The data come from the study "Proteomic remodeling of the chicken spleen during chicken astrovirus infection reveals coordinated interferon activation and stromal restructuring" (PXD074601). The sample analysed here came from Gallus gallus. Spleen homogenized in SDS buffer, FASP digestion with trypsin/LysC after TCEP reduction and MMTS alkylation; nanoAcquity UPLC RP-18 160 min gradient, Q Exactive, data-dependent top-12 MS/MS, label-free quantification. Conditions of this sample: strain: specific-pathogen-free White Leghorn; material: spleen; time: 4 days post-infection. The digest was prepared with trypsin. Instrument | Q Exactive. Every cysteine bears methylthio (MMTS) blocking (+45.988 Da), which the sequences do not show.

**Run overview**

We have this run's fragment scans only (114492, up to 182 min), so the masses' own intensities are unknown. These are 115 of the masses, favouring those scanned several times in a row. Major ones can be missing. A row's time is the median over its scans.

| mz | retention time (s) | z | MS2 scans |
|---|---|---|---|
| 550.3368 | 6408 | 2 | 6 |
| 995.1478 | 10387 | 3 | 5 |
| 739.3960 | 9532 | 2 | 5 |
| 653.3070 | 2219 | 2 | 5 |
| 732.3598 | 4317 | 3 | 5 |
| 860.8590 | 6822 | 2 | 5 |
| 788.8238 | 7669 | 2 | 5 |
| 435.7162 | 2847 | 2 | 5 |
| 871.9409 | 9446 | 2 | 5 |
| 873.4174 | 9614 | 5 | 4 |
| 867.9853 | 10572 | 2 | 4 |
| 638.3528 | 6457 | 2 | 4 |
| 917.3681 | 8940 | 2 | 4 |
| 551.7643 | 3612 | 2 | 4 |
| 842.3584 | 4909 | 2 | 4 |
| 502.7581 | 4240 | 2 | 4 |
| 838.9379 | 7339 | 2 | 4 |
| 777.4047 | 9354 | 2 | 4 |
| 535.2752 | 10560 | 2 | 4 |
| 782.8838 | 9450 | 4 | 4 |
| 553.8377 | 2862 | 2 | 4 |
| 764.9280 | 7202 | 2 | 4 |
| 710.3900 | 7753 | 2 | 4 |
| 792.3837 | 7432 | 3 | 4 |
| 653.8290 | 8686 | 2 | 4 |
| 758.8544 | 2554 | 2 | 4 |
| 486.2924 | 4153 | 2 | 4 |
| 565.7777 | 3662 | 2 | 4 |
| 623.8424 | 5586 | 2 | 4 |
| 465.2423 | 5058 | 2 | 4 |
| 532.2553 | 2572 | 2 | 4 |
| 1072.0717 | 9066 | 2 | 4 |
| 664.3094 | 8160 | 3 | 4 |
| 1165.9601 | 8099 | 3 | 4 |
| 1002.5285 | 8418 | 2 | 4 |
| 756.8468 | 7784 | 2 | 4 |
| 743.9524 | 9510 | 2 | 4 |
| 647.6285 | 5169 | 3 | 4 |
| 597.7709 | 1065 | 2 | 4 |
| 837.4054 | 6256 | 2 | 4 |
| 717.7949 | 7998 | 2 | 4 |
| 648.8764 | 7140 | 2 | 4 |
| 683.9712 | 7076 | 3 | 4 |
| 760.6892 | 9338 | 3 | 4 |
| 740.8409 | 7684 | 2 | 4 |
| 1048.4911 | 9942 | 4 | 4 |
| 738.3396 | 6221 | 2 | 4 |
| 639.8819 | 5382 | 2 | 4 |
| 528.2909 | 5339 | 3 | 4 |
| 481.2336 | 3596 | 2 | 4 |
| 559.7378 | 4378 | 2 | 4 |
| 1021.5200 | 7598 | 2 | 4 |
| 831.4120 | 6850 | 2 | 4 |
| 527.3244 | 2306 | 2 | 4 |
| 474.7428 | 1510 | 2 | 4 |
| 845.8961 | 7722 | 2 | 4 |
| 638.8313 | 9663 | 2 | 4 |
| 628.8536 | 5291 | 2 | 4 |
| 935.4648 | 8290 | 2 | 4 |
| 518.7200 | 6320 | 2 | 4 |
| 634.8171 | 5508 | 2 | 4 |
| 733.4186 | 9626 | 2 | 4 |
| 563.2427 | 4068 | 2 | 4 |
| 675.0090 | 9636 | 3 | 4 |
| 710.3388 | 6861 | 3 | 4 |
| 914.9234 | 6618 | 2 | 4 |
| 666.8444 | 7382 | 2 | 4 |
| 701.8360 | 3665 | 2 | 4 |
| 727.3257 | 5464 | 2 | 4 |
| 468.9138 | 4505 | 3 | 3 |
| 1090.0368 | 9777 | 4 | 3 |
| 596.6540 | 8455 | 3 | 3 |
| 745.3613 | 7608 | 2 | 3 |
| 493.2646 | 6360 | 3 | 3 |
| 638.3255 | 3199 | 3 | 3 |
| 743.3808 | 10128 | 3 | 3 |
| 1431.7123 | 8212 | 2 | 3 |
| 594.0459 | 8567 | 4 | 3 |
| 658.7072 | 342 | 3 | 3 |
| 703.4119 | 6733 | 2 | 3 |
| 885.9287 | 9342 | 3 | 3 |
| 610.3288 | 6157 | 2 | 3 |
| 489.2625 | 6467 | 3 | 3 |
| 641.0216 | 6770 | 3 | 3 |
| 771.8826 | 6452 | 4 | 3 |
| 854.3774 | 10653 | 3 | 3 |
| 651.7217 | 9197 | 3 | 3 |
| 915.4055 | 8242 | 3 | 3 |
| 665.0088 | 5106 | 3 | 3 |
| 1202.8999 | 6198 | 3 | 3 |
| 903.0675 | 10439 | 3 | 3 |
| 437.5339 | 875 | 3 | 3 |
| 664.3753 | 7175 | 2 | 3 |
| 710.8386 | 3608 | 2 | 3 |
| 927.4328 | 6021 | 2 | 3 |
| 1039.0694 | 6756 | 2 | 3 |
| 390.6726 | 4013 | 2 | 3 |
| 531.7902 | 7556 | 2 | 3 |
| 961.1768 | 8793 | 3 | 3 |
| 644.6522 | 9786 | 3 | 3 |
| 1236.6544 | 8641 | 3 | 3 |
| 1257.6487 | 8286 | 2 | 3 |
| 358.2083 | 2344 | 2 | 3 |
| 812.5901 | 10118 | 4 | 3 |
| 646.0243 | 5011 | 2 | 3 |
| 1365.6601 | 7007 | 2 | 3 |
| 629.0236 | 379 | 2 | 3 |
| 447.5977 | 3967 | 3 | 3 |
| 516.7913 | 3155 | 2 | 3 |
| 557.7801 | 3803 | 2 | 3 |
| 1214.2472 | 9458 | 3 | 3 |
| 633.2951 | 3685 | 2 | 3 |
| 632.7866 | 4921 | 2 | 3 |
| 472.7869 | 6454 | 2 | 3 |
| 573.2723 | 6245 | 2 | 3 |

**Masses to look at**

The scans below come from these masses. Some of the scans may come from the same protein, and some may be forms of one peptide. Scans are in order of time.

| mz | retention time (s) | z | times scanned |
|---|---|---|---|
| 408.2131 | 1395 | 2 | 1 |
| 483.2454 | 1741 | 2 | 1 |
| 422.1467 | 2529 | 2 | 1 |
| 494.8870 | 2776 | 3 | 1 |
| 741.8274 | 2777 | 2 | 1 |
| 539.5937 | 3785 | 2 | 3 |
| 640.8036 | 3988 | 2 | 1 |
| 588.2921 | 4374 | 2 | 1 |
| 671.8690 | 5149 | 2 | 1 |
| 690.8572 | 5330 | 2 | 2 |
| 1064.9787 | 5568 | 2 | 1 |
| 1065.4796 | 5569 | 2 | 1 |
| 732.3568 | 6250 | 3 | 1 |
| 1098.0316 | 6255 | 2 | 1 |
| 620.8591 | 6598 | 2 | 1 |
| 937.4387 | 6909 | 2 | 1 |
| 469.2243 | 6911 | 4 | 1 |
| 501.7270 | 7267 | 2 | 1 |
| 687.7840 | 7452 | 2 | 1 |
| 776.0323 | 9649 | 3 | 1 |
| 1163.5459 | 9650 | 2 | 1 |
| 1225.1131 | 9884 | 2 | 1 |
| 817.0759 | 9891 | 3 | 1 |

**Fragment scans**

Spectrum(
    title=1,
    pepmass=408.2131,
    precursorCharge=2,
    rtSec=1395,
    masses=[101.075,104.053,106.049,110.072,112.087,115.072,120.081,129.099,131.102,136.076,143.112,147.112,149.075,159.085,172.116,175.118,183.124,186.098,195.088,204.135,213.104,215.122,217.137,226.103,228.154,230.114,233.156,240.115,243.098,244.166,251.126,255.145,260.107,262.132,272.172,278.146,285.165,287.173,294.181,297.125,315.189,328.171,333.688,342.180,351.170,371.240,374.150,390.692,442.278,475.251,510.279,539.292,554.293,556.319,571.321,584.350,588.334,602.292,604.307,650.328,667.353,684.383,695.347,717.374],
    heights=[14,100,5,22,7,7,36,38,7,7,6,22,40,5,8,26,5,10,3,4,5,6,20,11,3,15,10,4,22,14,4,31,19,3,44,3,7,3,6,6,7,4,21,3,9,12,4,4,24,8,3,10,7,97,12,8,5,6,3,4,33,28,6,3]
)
Marked peaks: 175.118 y1 +R, 272.172 y2 +P, 371.240 y3 +V, 442.278 y4 +A, 556.319 y5 +N, 684.383 y6 +Q, 260.107 b2 +MQ, 374.150 b3 +N, 255.145 y2-NH3, 539.292 y5-NH3, 667.353 y6-NH3, 104.053 immonium M, 112.087 immonium R-NH3
Assignment: MQNAVPR (99%)

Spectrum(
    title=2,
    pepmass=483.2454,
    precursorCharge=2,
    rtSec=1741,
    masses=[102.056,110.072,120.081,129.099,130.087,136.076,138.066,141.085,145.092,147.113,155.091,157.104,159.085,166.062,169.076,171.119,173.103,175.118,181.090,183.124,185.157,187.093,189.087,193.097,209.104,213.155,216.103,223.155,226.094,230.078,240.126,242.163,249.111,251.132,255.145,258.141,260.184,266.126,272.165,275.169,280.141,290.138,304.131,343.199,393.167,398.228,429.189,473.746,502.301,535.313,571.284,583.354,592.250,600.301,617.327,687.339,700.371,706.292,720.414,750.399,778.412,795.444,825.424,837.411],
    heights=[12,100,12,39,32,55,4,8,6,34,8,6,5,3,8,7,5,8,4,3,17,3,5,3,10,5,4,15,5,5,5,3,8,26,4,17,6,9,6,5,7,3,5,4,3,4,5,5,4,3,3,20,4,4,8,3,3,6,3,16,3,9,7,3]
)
Marked peaks: 147.113 y1 +K, 700.371 y5, 266.126 b2 +HQ, 429.189 b3 +Y, 592.250 b4 +Y, 706.292 b5 +N, 130.087 y1-NH3, 110.072 immonium H, 136.076 immonium Y
Assignment: HQYYNIK (95%)

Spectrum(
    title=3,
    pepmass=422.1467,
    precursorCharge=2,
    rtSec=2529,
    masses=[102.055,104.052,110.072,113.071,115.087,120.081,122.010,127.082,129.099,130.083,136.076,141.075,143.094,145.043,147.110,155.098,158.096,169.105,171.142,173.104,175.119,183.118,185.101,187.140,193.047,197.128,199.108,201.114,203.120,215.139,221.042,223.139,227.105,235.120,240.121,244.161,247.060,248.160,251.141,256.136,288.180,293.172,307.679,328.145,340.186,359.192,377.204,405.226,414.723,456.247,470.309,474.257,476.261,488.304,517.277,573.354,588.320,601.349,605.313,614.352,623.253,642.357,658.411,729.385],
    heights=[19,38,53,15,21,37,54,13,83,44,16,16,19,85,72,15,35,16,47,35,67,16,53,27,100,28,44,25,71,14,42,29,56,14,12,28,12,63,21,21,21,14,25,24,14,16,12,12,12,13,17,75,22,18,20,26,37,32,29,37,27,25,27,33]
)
Marked peaks: 147.110 y1 +K, 248.160 y2 +T, 377.204 y3 +E, 474.257 y4 +P, 623.253 y5 +C, 221.042 b2 +CA, 359.192 y3-H2O, 456.247 y4-H2O, 122.010 a1, 193.047 a2, 102.055 immonium E
Assignment: CACPETK (98%)

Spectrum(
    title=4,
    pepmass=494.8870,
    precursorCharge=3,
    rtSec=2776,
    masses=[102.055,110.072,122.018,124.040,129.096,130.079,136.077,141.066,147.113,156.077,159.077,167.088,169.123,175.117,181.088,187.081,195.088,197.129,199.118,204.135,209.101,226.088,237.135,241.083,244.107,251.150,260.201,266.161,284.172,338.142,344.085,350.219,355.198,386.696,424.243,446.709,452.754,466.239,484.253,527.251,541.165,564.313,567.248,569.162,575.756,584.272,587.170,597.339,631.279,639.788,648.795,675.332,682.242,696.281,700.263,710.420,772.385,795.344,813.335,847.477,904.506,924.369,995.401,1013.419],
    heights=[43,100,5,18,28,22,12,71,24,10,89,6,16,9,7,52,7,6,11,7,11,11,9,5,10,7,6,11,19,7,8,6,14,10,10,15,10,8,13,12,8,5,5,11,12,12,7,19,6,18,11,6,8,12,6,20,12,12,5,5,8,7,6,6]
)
Marked peaks: 147.113 y1 +K, 284.172 y2 +H, 484.253 y4 +EA, 597.339 y5 +I, 710.420 y6 +L, 847.477 y7 +H, 424.243 y7^2, 904.506 y8 +G, 452.754 y8^2, 527.251 y9^2 +C, 584.272 y10^2 +N, 648.795 y11^2 +E, 266.161 y2-H2O, 466.239 y4-H2O, 575.756 y10-NH3^2, 639.788 y11-H2O^2, 159.077 a2, 195.088 int GH, 251.150 int HL, 344.085 int CGH, 102.055 immonium E, 110.072 immonium H
Assignment: GEENCGHLIEAHK (99%)

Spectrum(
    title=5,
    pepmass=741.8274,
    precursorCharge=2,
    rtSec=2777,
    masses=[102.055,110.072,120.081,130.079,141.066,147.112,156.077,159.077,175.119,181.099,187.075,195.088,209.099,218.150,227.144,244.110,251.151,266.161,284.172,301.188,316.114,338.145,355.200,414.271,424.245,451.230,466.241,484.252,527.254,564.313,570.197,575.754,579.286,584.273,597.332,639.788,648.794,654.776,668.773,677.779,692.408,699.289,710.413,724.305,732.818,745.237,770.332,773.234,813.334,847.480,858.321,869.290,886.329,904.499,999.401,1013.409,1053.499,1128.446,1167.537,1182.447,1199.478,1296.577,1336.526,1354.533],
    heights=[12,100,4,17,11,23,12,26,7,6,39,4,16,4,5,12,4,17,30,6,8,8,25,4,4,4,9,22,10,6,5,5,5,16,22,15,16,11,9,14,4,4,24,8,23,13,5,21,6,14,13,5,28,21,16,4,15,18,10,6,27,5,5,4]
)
Same neutral mass as scan 4, in a different charge state and at about the same time. Recurring here: that scan's y5, y6, y7, y7^2, y8, y9^2, y10^2 and y11^2.
Marked peaks: 147.112 y1 +K, 284.172 y2 +H, 484.252 y4 +EA, 597.332 y5 +I, 710.413 y6 +L, 847.480 y7 +H, 424.245 y7^2, 904.499 y8 +G, 1053.499 y9 +C, 527.254 y9^2, 1167.537 y10 +N, 584.273 y10^2, 1296.577 y11 +E, 648.794 y11^2, 187.075 b2 +GE, 316.114 b3 +E, 773.234 b7, 886.329 b8 +L, 999.401 b9 +I, 1128.446 b10 +E, 1199.478 b11 +A, 1336.526 b12 +H, 668.773 b12^2, 266.161 y2-H2O, 466.241 y4-H2O, 692.408 y6-H2O, 575.754 y10-NH3^2, 639.788 y11-H2O^2, 869.290 b8-NH3, 1182.447 b11-NH3, 159.077 a2, 745.237 a7, 858.321 a8, 732.818 p-H2O^2, 195.088 int GH, 251.151 int HL, 338.145 int EAH, 451.230 int IEAH, 102.055 immonium E, 110.072 immonium H
Assignment: GEENCGHLIEAHK (99%)

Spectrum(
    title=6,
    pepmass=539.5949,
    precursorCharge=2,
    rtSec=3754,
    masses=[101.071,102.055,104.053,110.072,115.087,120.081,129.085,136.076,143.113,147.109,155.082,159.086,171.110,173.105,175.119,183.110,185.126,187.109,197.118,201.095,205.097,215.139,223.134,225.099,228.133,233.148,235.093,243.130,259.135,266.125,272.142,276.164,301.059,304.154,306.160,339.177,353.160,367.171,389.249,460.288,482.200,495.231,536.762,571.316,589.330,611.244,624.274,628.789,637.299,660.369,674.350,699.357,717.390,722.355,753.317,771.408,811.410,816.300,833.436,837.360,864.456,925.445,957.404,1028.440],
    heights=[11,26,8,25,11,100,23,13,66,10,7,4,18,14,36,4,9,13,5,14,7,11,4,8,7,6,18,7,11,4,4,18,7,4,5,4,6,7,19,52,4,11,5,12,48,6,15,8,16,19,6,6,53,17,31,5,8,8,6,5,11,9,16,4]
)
Marked peaks: no ion series assigned
Assignment: no confident match
Some peaks fit a peptide that may have been co-isolated: AASHQEEFGAEALTR, 3+, precursor 539.59. Ions: 175.119 y1, 367.171 b4, 389.249 y3, 460.288 y4, 495.231 b5, 589.330 y5, 624.274 b6, 660.369 y6, 717.390 y7, 753.317 b7, 864.456 y8, 957.404 b9, 1028.440 b10

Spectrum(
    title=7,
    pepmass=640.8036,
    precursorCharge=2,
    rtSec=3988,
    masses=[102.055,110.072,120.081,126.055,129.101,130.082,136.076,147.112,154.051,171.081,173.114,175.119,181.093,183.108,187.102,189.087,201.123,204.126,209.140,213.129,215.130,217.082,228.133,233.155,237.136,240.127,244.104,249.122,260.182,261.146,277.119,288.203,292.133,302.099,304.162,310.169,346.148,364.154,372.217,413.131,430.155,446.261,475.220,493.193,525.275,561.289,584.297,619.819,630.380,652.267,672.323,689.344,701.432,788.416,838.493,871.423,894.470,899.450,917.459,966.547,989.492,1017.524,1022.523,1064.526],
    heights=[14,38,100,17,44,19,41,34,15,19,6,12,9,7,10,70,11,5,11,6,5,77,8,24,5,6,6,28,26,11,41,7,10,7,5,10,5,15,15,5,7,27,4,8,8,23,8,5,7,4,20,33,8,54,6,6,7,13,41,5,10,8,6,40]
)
Marked peaks: 147.112 y1 +K, 446.261 y4 +GEL, 561.289 y5 +D, 689.344 y6 +Q, 788.416 y7 +V, 917.459 y8 +E, 1064.526 y9 +F, 217.082 b2 +SE, 364.154 b3 +F, 493.193 b4 +E, 372.217 y3-NH3, 672.323 y6-NH3, 899.450 y8-H2O, 189.087 a2, 228.133 int VQ, 249.122 int EF-CO, 277.119 int EF, 302.099 int DGE, 430.155 int QDGE, 102.055 immonium E, 120.081 immonium F
Assignment: SEFEVQDGELK (99%)

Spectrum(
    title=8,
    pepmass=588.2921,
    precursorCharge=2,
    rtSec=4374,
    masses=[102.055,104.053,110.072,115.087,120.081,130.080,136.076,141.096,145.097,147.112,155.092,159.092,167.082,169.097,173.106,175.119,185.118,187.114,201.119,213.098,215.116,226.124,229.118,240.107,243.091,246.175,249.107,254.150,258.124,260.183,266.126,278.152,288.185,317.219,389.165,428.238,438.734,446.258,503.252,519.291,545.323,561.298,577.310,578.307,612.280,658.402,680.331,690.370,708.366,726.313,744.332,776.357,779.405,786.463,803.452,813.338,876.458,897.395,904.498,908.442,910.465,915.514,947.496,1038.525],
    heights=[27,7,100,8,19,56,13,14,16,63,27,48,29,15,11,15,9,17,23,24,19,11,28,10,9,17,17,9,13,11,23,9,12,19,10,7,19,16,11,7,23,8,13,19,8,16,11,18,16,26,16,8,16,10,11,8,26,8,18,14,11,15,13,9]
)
Marked peaks: 147.112 y1 +K, 519.291 y4 +SWV, 910.465 y7 +YDL, 1038.525 y8 +Q, 266.126 b2 +HQ, 744.332 b6, 726.313 b6-H2O, 110.072 immonium H, 136.076 immonium Y, 159.092 immonium W
Assignment: HQYDLSWVK (90%)
Further peaks fit a co-eluting peptide: VEAPAFTDAVR, 2+, precursor 588.31. Ions: 175.119 y1, 229.118 b2, 561.298 y5, 708.366 y6, 779.405 y7, 876.458 y8, 947.496 y9

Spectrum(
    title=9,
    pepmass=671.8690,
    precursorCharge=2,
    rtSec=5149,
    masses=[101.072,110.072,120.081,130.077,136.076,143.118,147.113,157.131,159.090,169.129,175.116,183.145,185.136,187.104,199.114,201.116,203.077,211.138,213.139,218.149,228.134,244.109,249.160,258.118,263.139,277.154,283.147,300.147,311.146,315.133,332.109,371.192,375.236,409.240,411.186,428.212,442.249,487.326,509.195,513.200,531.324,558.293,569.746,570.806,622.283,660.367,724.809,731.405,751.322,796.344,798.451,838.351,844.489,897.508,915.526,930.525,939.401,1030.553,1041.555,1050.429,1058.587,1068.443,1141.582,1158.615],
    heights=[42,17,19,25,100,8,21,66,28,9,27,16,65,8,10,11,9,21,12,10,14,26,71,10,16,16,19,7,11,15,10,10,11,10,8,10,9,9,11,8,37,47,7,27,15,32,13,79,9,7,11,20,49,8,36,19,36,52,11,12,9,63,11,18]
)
Marked peaks: 175.116 y1 +R, 375.236 y3 +TV, 531.324 y5 +GV, 660.367 y6 +E, 731.405 y7 +A, 844.489 y8 +L, 915.526 y9 +A, 1030.553 y10 +D, 1158.615 y11 +Q, 428.212 b4, 897.508 y9-H2O, 1141.582 y11-NH3, 570.806 y11-H2O^2, 411.186 b4-NH3, 157.131 a2, 315.133 int QDA, 371.192 int DALA, 101.072 immonium Q
Assignment: ALQDALAEGVTVR (99%)

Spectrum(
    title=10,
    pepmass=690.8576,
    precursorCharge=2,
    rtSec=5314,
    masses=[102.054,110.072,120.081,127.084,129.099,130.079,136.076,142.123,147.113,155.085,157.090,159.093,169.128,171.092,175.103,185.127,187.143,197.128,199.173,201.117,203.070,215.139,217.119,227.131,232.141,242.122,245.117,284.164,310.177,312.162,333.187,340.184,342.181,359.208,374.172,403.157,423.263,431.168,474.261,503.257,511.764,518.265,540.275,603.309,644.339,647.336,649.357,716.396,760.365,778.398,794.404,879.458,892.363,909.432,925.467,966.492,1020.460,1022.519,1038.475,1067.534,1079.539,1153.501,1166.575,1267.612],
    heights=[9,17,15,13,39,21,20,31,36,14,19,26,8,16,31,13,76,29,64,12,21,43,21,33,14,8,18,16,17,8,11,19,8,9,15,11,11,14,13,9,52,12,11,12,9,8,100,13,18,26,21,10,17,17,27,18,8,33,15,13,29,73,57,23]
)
Marked peaks: 147.113 y1 +K, 310.177 y2 +Y, 423.263 y3 +L, 649.357 y5 +PE, 778.398 y6 +E, 925.467 y7 +F, 1022.519 y8 +P, 511.764 y8^2, 1079.539 y9 +G, 540.275 y9^2, 1166.575 y10 +S, 1267.612 y11 +T, 215.139 b2 +IT, 603.309 b6, 197.128 b2-H2O, 284.164 b3-H2O, 187.143 a2, 340.184 int PEL, 374.172 int PFE, 102.054 immonium E, 120.081 immonium F, 136.076 immonium Y
Assignment: ITSGPFEPELYK (99%)
Further peaks fit a co-eluting peptide: IIDEDFELTER, 2+, precursor 690.34. Ions: 647.336 y5, 794.404 y6, 909.432 y7, 1038.475 y8, 1153.501 y9

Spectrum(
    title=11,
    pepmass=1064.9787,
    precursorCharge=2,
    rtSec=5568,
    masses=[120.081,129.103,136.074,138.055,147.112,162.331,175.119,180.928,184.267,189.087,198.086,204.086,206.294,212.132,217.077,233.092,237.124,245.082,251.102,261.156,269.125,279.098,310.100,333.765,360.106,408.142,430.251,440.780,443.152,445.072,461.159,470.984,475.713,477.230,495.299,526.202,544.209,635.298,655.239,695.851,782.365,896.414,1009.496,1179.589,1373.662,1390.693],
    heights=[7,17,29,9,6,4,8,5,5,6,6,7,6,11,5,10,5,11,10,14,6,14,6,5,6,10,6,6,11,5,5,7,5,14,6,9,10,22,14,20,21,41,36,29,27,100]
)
Marked peaks: 147.112 y1 +K, 261.156 y2 +N, 477.230 y4 +SE, 635.298 y6 +GT, 782.365 y7 +F, 896.414 y8 +N, 1009.496 y9 +I, 1179.589 y11 +GI, 1390.693 y13 +PN, 695.851 y13^2, 279.098 b2 +YD, 408.142 b3 +E, 129.103 y1-H2O, 1373.662 y13-NH3, 251.102 a2, 189.087 int TS, 269.125 int PNG, 360.106 int DED, 120.081 immonium F, 136.074 immonium Y
Assignment: YDEDTNPNGIINFGTSENK as its M+1 isotope (98%)

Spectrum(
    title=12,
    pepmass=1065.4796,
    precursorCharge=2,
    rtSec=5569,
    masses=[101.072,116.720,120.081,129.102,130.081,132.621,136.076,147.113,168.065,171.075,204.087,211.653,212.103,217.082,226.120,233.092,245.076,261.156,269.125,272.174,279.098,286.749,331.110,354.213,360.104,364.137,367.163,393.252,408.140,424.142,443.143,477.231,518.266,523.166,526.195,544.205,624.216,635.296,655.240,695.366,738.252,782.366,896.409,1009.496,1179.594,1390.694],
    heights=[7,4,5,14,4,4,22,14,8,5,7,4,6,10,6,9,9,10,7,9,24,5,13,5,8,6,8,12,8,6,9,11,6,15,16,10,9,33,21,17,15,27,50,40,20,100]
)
Marked peaks: 147.113 y1 +K, 261.156 y2 +N, 477.231 y4 +SE, 635.296 y6 +GT, 782.366 y7 +F, 896.409 y8 +N, 1009.496 y9 +I, 1179.594 y11 +GI, 1390.694 y13 +PN, 279.098 b2 +YD, 408.140 b3 +E, 523.166 b4 +D, 624.216 b5 +T, 738.252 b6 +N, 129.102 y1-H2O, 212.103 int NP, 217.082 int DT, 245.076 int DE, 269.125 int PNG, 360.104 int DED, 120.081 immonium F, 136.076 immonium Y
Assignment: YDEDTNPNGIINFGTSENK as its M+2 isotope (99%)

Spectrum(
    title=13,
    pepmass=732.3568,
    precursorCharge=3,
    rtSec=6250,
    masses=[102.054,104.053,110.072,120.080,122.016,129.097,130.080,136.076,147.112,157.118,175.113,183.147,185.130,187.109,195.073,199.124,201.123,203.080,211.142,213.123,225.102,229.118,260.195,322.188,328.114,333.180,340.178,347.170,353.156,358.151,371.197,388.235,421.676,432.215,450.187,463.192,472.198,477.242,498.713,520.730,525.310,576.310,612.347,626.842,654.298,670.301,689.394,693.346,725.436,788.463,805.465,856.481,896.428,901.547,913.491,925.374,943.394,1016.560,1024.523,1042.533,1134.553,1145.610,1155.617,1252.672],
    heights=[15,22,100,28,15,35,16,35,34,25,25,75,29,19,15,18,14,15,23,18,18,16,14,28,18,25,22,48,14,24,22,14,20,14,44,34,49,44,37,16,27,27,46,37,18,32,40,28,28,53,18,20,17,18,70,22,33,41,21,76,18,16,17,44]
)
Marked peaks: 147.112 y1 +K, 260.195 y2 +L, 525.310 y4 +HQ, 612.347 y5 +S, 725.436 y6 +L, 856.481 y7 +M, 913.491 y8 +G, 1042.533 y9 +E, 1155.617 y10 +I, 1252.672 y11 +P, 626.842 y11^2, 185.130 b2 +IA, 322.188 b3 +H, 693.346 b6 +SFH, 347.170 b6^2, 421.676 b7^2 +C, 943.394 b8 +T, 472.198 b8^2, 520.730 b9^2 +P, 670.301 b12^2 +IEG, 1024.523 y9-H2O, 925.374 b8-H2O, 463.192 b8-H2O^2, 183.147 int PI-CO, 201.123 int LS, 211.142 int PI, 353.156 int SHQ, 102.054 immonium E, 104.053 immonium M, 110.072 immonium H, 120.080 immonium F
Assignment: IAHSFHCTPIEGMLSHQLK (99%)

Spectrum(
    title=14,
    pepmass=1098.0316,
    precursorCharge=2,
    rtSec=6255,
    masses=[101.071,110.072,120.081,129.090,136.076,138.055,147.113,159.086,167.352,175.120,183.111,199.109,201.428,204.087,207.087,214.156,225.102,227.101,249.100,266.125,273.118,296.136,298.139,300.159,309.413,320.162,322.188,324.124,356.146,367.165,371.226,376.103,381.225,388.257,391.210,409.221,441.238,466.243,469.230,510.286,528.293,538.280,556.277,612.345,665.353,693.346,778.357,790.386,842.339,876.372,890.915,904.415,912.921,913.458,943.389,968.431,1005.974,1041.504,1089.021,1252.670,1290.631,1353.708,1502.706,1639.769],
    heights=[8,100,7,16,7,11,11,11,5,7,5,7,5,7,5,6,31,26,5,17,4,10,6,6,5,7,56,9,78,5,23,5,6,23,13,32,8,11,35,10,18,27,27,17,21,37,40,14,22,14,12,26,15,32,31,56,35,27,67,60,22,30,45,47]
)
Same neutral mass as scan 13, in a different charge state and at about the same time. The peaks in common include that scan's b3, b6, b8, y1, y5 and y11.
Marked peaks: 147.113 y1 +K, 388.257 y3 +QL, 612.345 y5 +SH, 1252.670 y11, 1353.708 y12 +T, 1502.706 y13 +C, 1639.769 y14 +H, 1005.974 y17^2 +HSF, 1041.504 y18^2 +A, 322.188 b3 +IAH, 409.221 b4 +S, 693.346 b6 +FH, 842.339 b7 +C, 943.389 b8 +T, 904.415 b16^2, 968.431 b17^2 +Q, 371.226 y3-NH3, 391.210 b4-H2O, 538.280 b5-H2O, 381.225 a4, 665.353 a6, 1089.021 p-H2O^2, 199.109 int TP, 266.125 int HQ, 296.136 int AHS, 466.243 int LSHQ, 101.071 immonium Q, 110.072 immonium H, 120.081 immonium F
Assignment: IAHSFHCTPIEGMLSHQLK (99%)

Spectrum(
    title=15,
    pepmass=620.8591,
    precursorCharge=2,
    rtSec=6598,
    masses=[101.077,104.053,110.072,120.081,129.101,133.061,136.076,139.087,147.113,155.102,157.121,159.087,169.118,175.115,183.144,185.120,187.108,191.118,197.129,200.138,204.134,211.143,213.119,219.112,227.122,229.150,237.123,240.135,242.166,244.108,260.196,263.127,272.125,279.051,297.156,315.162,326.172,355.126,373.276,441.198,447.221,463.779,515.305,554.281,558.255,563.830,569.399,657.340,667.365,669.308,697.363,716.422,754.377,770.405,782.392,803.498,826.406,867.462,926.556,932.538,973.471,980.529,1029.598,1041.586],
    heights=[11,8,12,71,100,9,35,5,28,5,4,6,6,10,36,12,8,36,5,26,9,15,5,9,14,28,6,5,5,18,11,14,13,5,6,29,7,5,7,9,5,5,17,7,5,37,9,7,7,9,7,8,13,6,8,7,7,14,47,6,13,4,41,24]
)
Marked peaks: 147.113 y1 +K, 260.196 y2 +L, 373.276 y3 +L, 716.422 y6 +DDL, 926.556 y8 +PL, 463.779 y8^2, 1041.586 y9 +D, 200.138 b2 +AK, 315.162 b3 +D, 129.101 y1-H2O, 297.156 b3-H2O
Assignment: AKDPLDDLLLK (99%)

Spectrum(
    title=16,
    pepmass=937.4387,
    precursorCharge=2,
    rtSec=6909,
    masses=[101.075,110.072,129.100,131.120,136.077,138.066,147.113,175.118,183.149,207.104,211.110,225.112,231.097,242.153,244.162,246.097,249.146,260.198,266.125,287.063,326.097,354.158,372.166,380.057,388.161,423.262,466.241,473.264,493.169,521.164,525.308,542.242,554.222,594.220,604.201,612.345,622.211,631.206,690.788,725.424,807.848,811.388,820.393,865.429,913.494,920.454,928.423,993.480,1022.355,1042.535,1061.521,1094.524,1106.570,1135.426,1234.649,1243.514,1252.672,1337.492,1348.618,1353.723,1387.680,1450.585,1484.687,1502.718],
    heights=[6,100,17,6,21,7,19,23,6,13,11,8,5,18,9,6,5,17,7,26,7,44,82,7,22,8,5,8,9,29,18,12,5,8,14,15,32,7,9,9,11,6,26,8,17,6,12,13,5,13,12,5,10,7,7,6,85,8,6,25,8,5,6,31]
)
Compared with scan 13, this peptide measures about 321.19 Da lighter. Recurring here: that scan's y1, y2, y5, y6, y8, y9 and y11. Moved by the same mass: that scan's b6 to 372.166 (b3 here), b8 to 622.211 (b5 here).
Marked peaks: 147.113 y1 +K, 260.198 y2 +L, 612.345 y5 +SHQ, 725.424 y6 +L, 913.494 y8 +GM, 1042.535 y9 +E, 1252.672 y11 +PI, 1353.723 y12 +T, 1502.718 y13 +C, 820.393 y14^2 +H, 372.166 b3 +SFH, 521.164 b4 +C, 622.211 b5 +T, 807.848 b14^2, 1234.649 y11-H2O, 811.388 y14-H2O^2, 354.158 b3-H2O, 604.201 b5-H2O, 493.169 a4, 594.220 a5, 266.125 int HQ, 287.063 int HC, 466.241 int LSHQ, 110.072 immonium H
Assignment: SFHCTPIEGMLSHQLK (99%)

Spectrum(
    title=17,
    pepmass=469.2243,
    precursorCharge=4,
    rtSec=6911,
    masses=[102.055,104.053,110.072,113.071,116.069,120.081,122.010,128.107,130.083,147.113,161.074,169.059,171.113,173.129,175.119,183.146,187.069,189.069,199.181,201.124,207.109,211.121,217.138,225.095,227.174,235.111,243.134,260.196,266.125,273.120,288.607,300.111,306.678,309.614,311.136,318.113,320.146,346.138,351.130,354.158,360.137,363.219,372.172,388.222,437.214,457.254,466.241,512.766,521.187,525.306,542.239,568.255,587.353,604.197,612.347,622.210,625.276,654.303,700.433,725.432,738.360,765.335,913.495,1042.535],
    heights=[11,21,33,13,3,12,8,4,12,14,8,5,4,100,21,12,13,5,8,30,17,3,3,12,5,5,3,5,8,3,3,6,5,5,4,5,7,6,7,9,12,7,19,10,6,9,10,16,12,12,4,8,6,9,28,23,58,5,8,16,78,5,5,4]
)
The same neutral mass as scan 16, at another charge and at about the same time. The peaks in common include scan 16's b3, b5, y1, y2, y5, y6, y8 and y9.
Marked peaks: 147.113 y1 +K, 260.196 y2 +L, 612.347 y5 +SHQ, 306.678 y5^2, 725.432 y6 +L, 363.219 y6^2, 913.495 y8 +GM, 457.254 y8^2, 1042.535 y9 +E, 235.111 b2 +SF, 372.172 b3 +H, 622.210 b5 +CT, 360.137 b6^2 +P, 512.766 y9-H2O^2, 354.158 b3-H2O, 604.197 b5-H2O, 351.130 b6-H2O^2, 318.113 int EGM, 466.241 int LSHQ, 102.055 immonium E, 104.053 immonium M, 110.072 immonium H, 120.081 immonium F
Assignment: SFHCTPIEGMLSHQLK (99%)

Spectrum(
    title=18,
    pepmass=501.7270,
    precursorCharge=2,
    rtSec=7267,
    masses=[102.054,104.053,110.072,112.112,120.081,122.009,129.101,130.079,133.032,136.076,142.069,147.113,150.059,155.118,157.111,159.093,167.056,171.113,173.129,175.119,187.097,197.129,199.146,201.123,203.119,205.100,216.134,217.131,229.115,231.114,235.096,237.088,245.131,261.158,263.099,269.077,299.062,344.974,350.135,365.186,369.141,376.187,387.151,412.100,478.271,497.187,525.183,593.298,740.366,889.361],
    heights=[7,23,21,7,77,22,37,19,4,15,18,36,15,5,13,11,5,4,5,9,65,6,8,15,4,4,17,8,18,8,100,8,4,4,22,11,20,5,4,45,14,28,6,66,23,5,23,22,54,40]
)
Marked peaks: 147.113 y1 +K, 365.186 y3 +MS, 478.271 y4 +L, 593.298 y5 +D, 740.366 y6 +F, 889.361 y7 +C, 525.183 b4, 129.101 y1-H2O, 216.134 y2-H2O, 235.096 a2, 497.187 a4, 245.131 int LM, 376.187 int FDL, 412.100 int CFD, 104.053 immonium M, 120.081 immonium F
Assignment: LCFDLMSK (99%)

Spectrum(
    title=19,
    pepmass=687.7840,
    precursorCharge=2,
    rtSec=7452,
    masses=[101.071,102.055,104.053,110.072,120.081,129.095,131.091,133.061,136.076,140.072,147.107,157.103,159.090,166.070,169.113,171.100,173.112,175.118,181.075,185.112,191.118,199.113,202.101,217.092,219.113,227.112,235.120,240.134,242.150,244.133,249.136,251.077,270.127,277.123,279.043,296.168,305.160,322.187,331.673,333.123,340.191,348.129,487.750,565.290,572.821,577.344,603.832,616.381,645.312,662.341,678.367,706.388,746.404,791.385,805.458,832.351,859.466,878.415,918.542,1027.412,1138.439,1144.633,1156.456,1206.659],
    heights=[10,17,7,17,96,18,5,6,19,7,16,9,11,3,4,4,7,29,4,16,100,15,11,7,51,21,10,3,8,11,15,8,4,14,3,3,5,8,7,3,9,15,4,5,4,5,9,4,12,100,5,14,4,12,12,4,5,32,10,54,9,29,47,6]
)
Marked peaks: 175.118 y1 +R, 322.187 y2 +F, 565.290 y4 +GW, 662.341 y5 +P, 331.673 y5^2, 791.385 y6 +E, 878.415 y7 +S, 1027.412 y8 +C, 1156.456 y9 +E, 219.113 b2 +AF, 305.160 y2-NH3, 645.312 y5-NH3, 1138.439 y9-H2O, 191.118 a2, 102.055 immonium E, 120.081 immonium F, 159.090 immonium W
Assignment: AFECSEPGWFR (99%)

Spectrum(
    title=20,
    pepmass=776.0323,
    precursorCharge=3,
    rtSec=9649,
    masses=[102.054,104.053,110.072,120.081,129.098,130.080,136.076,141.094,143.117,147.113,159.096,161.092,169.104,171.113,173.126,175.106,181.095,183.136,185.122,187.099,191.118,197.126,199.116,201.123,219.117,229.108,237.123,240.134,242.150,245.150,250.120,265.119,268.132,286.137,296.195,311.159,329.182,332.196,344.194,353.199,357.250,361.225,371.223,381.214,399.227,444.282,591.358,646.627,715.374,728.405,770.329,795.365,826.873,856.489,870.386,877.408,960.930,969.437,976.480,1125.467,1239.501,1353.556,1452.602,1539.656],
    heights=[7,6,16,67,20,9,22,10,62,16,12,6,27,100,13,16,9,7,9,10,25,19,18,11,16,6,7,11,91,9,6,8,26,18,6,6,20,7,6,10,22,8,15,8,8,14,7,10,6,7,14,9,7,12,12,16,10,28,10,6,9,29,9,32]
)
Marked peaks: 147.113 y1 +K, 357.250 y3 +PL, 444.282 y4 +S, 591.358 y5 +F, 728.405 y6 +H, 877.408 y7 +C, 976.480 y8 +V, 1125.467 y9 +C, 1239.501 y10 +N, 1353.556 y11 +N, 1452.602 y12 +V, 1539.656 y13 +S, 770.329 y13^2, 826.873 y14^2 +I, 870.386 y15^2 +S, 969.437 y17^2 +PT, 171.113 b2 +GI, 242.150 b3 +A, 960.930 y17-NH3^2, 143.117 a2, 201.123 int SI, 286.137 int PTS, 332.196 int IAF, 110.072 immonium H, 120.081 immonium F
Assignment: GIAFPTSISVNNCVCHFSPLK (99%)

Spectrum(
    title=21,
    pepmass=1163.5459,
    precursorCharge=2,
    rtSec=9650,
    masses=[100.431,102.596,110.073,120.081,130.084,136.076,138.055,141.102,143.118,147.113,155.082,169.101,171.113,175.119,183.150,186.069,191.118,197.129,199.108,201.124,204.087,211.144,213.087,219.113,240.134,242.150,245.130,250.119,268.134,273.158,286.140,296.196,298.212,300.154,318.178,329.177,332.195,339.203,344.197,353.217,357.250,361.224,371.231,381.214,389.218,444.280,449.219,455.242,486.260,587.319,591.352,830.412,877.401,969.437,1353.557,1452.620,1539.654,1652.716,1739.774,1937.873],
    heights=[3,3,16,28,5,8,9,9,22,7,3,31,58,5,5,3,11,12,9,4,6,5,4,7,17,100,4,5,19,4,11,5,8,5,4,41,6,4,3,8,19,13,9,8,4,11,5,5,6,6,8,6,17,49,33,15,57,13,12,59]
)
Same neutral mass as scan 20, in a different charge state and at about the same time. The peaks in common include that scan's y3, y4, y5, y7, y11, y12, y13 and y17^2.
Marked peaks: 147.113 y1 +K, 357.250 y3 +PL, 444.280 y4 +S, 591.352 y5 +F, 877.401 y7 +CH, 1353.557 y11, 1452.620 y12 +V, 1539.654 y13 +S, 1739.774 y15 +SI, 1937.873 y17 +PT, 969.437 y17^2, 171.113 b2 +GI, 242.150 b3 +A, 389.218 b4 +F, 587.319 b6 +PT, 130.084 y1-NH3, 143.118 a2, 361.224 a4, 183.150 int PL-CO, 191.118 int AF-CO, 199.108 int PT, 201.124 int SI, 211.144 int PL, 219.113 int AF, 245.130 int FP, 286.140 int PTS, 332.195 int IAF, 110.073 immonium H, 120.081 immonium F
Assignment: GIAFPTSISVNNCVCHFSPLK (99%)

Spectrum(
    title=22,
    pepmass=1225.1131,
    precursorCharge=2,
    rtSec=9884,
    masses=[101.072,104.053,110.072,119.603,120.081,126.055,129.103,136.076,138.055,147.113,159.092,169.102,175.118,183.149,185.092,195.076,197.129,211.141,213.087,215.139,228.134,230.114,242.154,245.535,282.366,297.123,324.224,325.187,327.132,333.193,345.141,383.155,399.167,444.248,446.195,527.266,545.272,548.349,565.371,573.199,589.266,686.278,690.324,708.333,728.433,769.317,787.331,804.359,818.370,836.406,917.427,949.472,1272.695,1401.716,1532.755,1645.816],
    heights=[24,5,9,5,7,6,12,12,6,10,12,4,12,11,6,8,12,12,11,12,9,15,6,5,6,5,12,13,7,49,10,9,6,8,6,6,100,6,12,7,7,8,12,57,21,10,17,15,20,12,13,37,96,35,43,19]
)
Marked peaks: 147.113 y1 +K, 333.193 y2 +W, 545.272 y4 +PD, 708.333 y5 +Y, 836.406 y6 +Q, 949.472 y7 +L, 1272.695 y10 +PLL, 1401.716 y11 +E, 1532.755 y12 +M, 215.139 b2 +LT, 444.248 b4 +QT, 690.324 b6 +DM, 804.359 b7 +N, 917.427 b8 +L, 129.103 y1-H2O, 527.266 y4-H2O, 818.370 y6-H2O, 197.129 b2-H2O, 325.187 b3-H2O, 787.331 b7-NH3, 185.092 int PD-CO, 213.087 int PD, 228.134 int NL, 230.114 int TQ, 327.132 int QTD-H2O, 345.141 int QTD, 399.167 int PDW, 565.371 int PLLLQ, 728.433 int PLLLQY, 101.072 immonium Q, 104.053 immonium M, 136.076 immonium Y, 159.092 immonium W
Assignment: LTQTDMNLMEPLLLQYPDWK (99%)

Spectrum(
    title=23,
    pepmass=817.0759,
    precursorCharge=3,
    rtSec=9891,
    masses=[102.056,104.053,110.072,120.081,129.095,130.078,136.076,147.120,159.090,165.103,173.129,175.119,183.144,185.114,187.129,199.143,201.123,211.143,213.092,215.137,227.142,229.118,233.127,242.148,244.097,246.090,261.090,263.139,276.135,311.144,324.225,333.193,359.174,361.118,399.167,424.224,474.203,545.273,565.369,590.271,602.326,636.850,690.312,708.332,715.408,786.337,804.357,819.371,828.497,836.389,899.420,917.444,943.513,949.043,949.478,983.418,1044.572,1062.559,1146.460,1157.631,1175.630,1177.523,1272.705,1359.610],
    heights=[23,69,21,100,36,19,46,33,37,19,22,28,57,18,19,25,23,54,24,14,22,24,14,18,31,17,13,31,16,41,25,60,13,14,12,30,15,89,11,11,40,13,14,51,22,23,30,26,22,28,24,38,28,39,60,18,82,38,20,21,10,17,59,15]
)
The same neutral mass as scan 22, in a different charge state and at about the same time. Shared peaks include that scan's b7, b8, y2, y4, y5, y6, y7 and y10.
Marked peaks: 333.193 y2 +WK, 545.273 y4 +PD, 708.332 y5 +Y, 836.389 y6 +Q, 949.478 y7 +L, 1062.559 y8 +L, 1175.630 y9 +L, 1272.705 y10 +P, 636.850 y10^2, 215.137 b2 +LT, 690.312 b6, 804.357 b7 +N, 917.444 b8 +L, 1177.523 b10 +ME, 819.371 y6-NH3, 1157.631 y9-H2O, 786.337 b7-H2O, 899.420 b8-H2O, 211.143 int PL, 242.148 int LQ, 246.090 int MN, 261.090 int ME, 324.225 int PLL, 359.174 int MNL, 361.118 int DMN, 399.167 int PDW, 474.203 int DMNL, 565.369 int PLLLQ, 102.056 immonium E, 104.053 immonium M, 136.076 immonium Y, 159.090 immonium W
Assignment: LTQTDMNLMEPLLLQYPDWK (99%)

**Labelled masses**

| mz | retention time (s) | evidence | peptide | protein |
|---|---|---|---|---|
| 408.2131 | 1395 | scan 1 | MQNAVPR | ACCS |
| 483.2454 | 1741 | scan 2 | HQYYNIK | GTF2F2 |
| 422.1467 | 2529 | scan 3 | CACPETK | COX17 |
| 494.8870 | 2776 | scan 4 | GEENCGHLIEAHK | COX17 |
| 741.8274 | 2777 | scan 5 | GEENCGHLIEAHK | COX17 |
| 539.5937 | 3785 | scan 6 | unassigned | - |
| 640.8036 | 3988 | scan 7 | SEFEVQDGELK | PA2G4 |
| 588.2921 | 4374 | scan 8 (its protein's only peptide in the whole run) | HQYDLSWVK | SIRT2 (rests on one peptide) |
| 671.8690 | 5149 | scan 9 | ALQDALAEGVTVR | ACCS |
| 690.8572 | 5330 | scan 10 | ITSGPFEPELYK | PA2G4 |
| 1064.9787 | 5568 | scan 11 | YDEDTNPNGIINFGTSENK as its M+1 isotope | ACCS |
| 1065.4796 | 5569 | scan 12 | YDEDTNPNGIINFGTSENK as its M+2 isotope | ACCS |
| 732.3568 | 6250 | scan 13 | IAHSFHCTPIEGMLSHQLK | PA2G4 |
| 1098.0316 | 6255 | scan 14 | IAHSFHCTPIEGMLSHQLK | PA2G4 |
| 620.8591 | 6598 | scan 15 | AKDPLDDLLLK | ACCS |
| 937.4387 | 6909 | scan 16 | SFHCTPIEGMLSHQLK | PA2G4 |
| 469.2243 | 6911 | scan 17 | SFHCTPIEGMLSHQLK | PA2G4 |
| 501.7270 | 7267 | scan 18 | LCFDLMSK | ACCS |
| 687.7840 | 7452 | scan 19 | AFECSEPGWFR | ACCS |
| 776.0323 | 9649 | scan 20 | GIAFPTSISVNNCVCHFSPLK | PA2G4 |
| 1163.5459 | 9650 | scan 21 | GIAFPTSISVNNCVCHFSPLK | PA2G4 |
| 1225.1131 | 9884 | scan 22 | LTQTDMNLMEPLLLQYPDWK | ACCS |
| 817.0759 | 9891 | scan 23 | LTQTDMNLMEPLLLQYPDWK | ACCS |

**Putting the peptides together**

- Scans 1, 9, 11, 12, 15, 18, 19, 22 and 23: 7 peptides of 1-aminocyclopropane-1-carboxylate synthase-like protein 1 (ACCS, A0A8V0ZB22). These scans cover residues 225-231, 249-259, 410-436, 442-461, 562-574 and 772-782 of its 876 residues.
- Scans 3, 4 and 5: 2 peptides of Cytochrome c oxidase copper chaperone (COX17, A0A8V1A1N4). These scans cover residues 54-60 and 71-83 of its 93 residues.
- Scans 7, 10, 13, 14, 16, 17, 20 and 21: 5 peptides of Proliferation-associated protein 2G4 (PA2G4, A0A1D5P7C6). These scans cover residues 73-93, 173-191 and 333-355 of its 394 residues.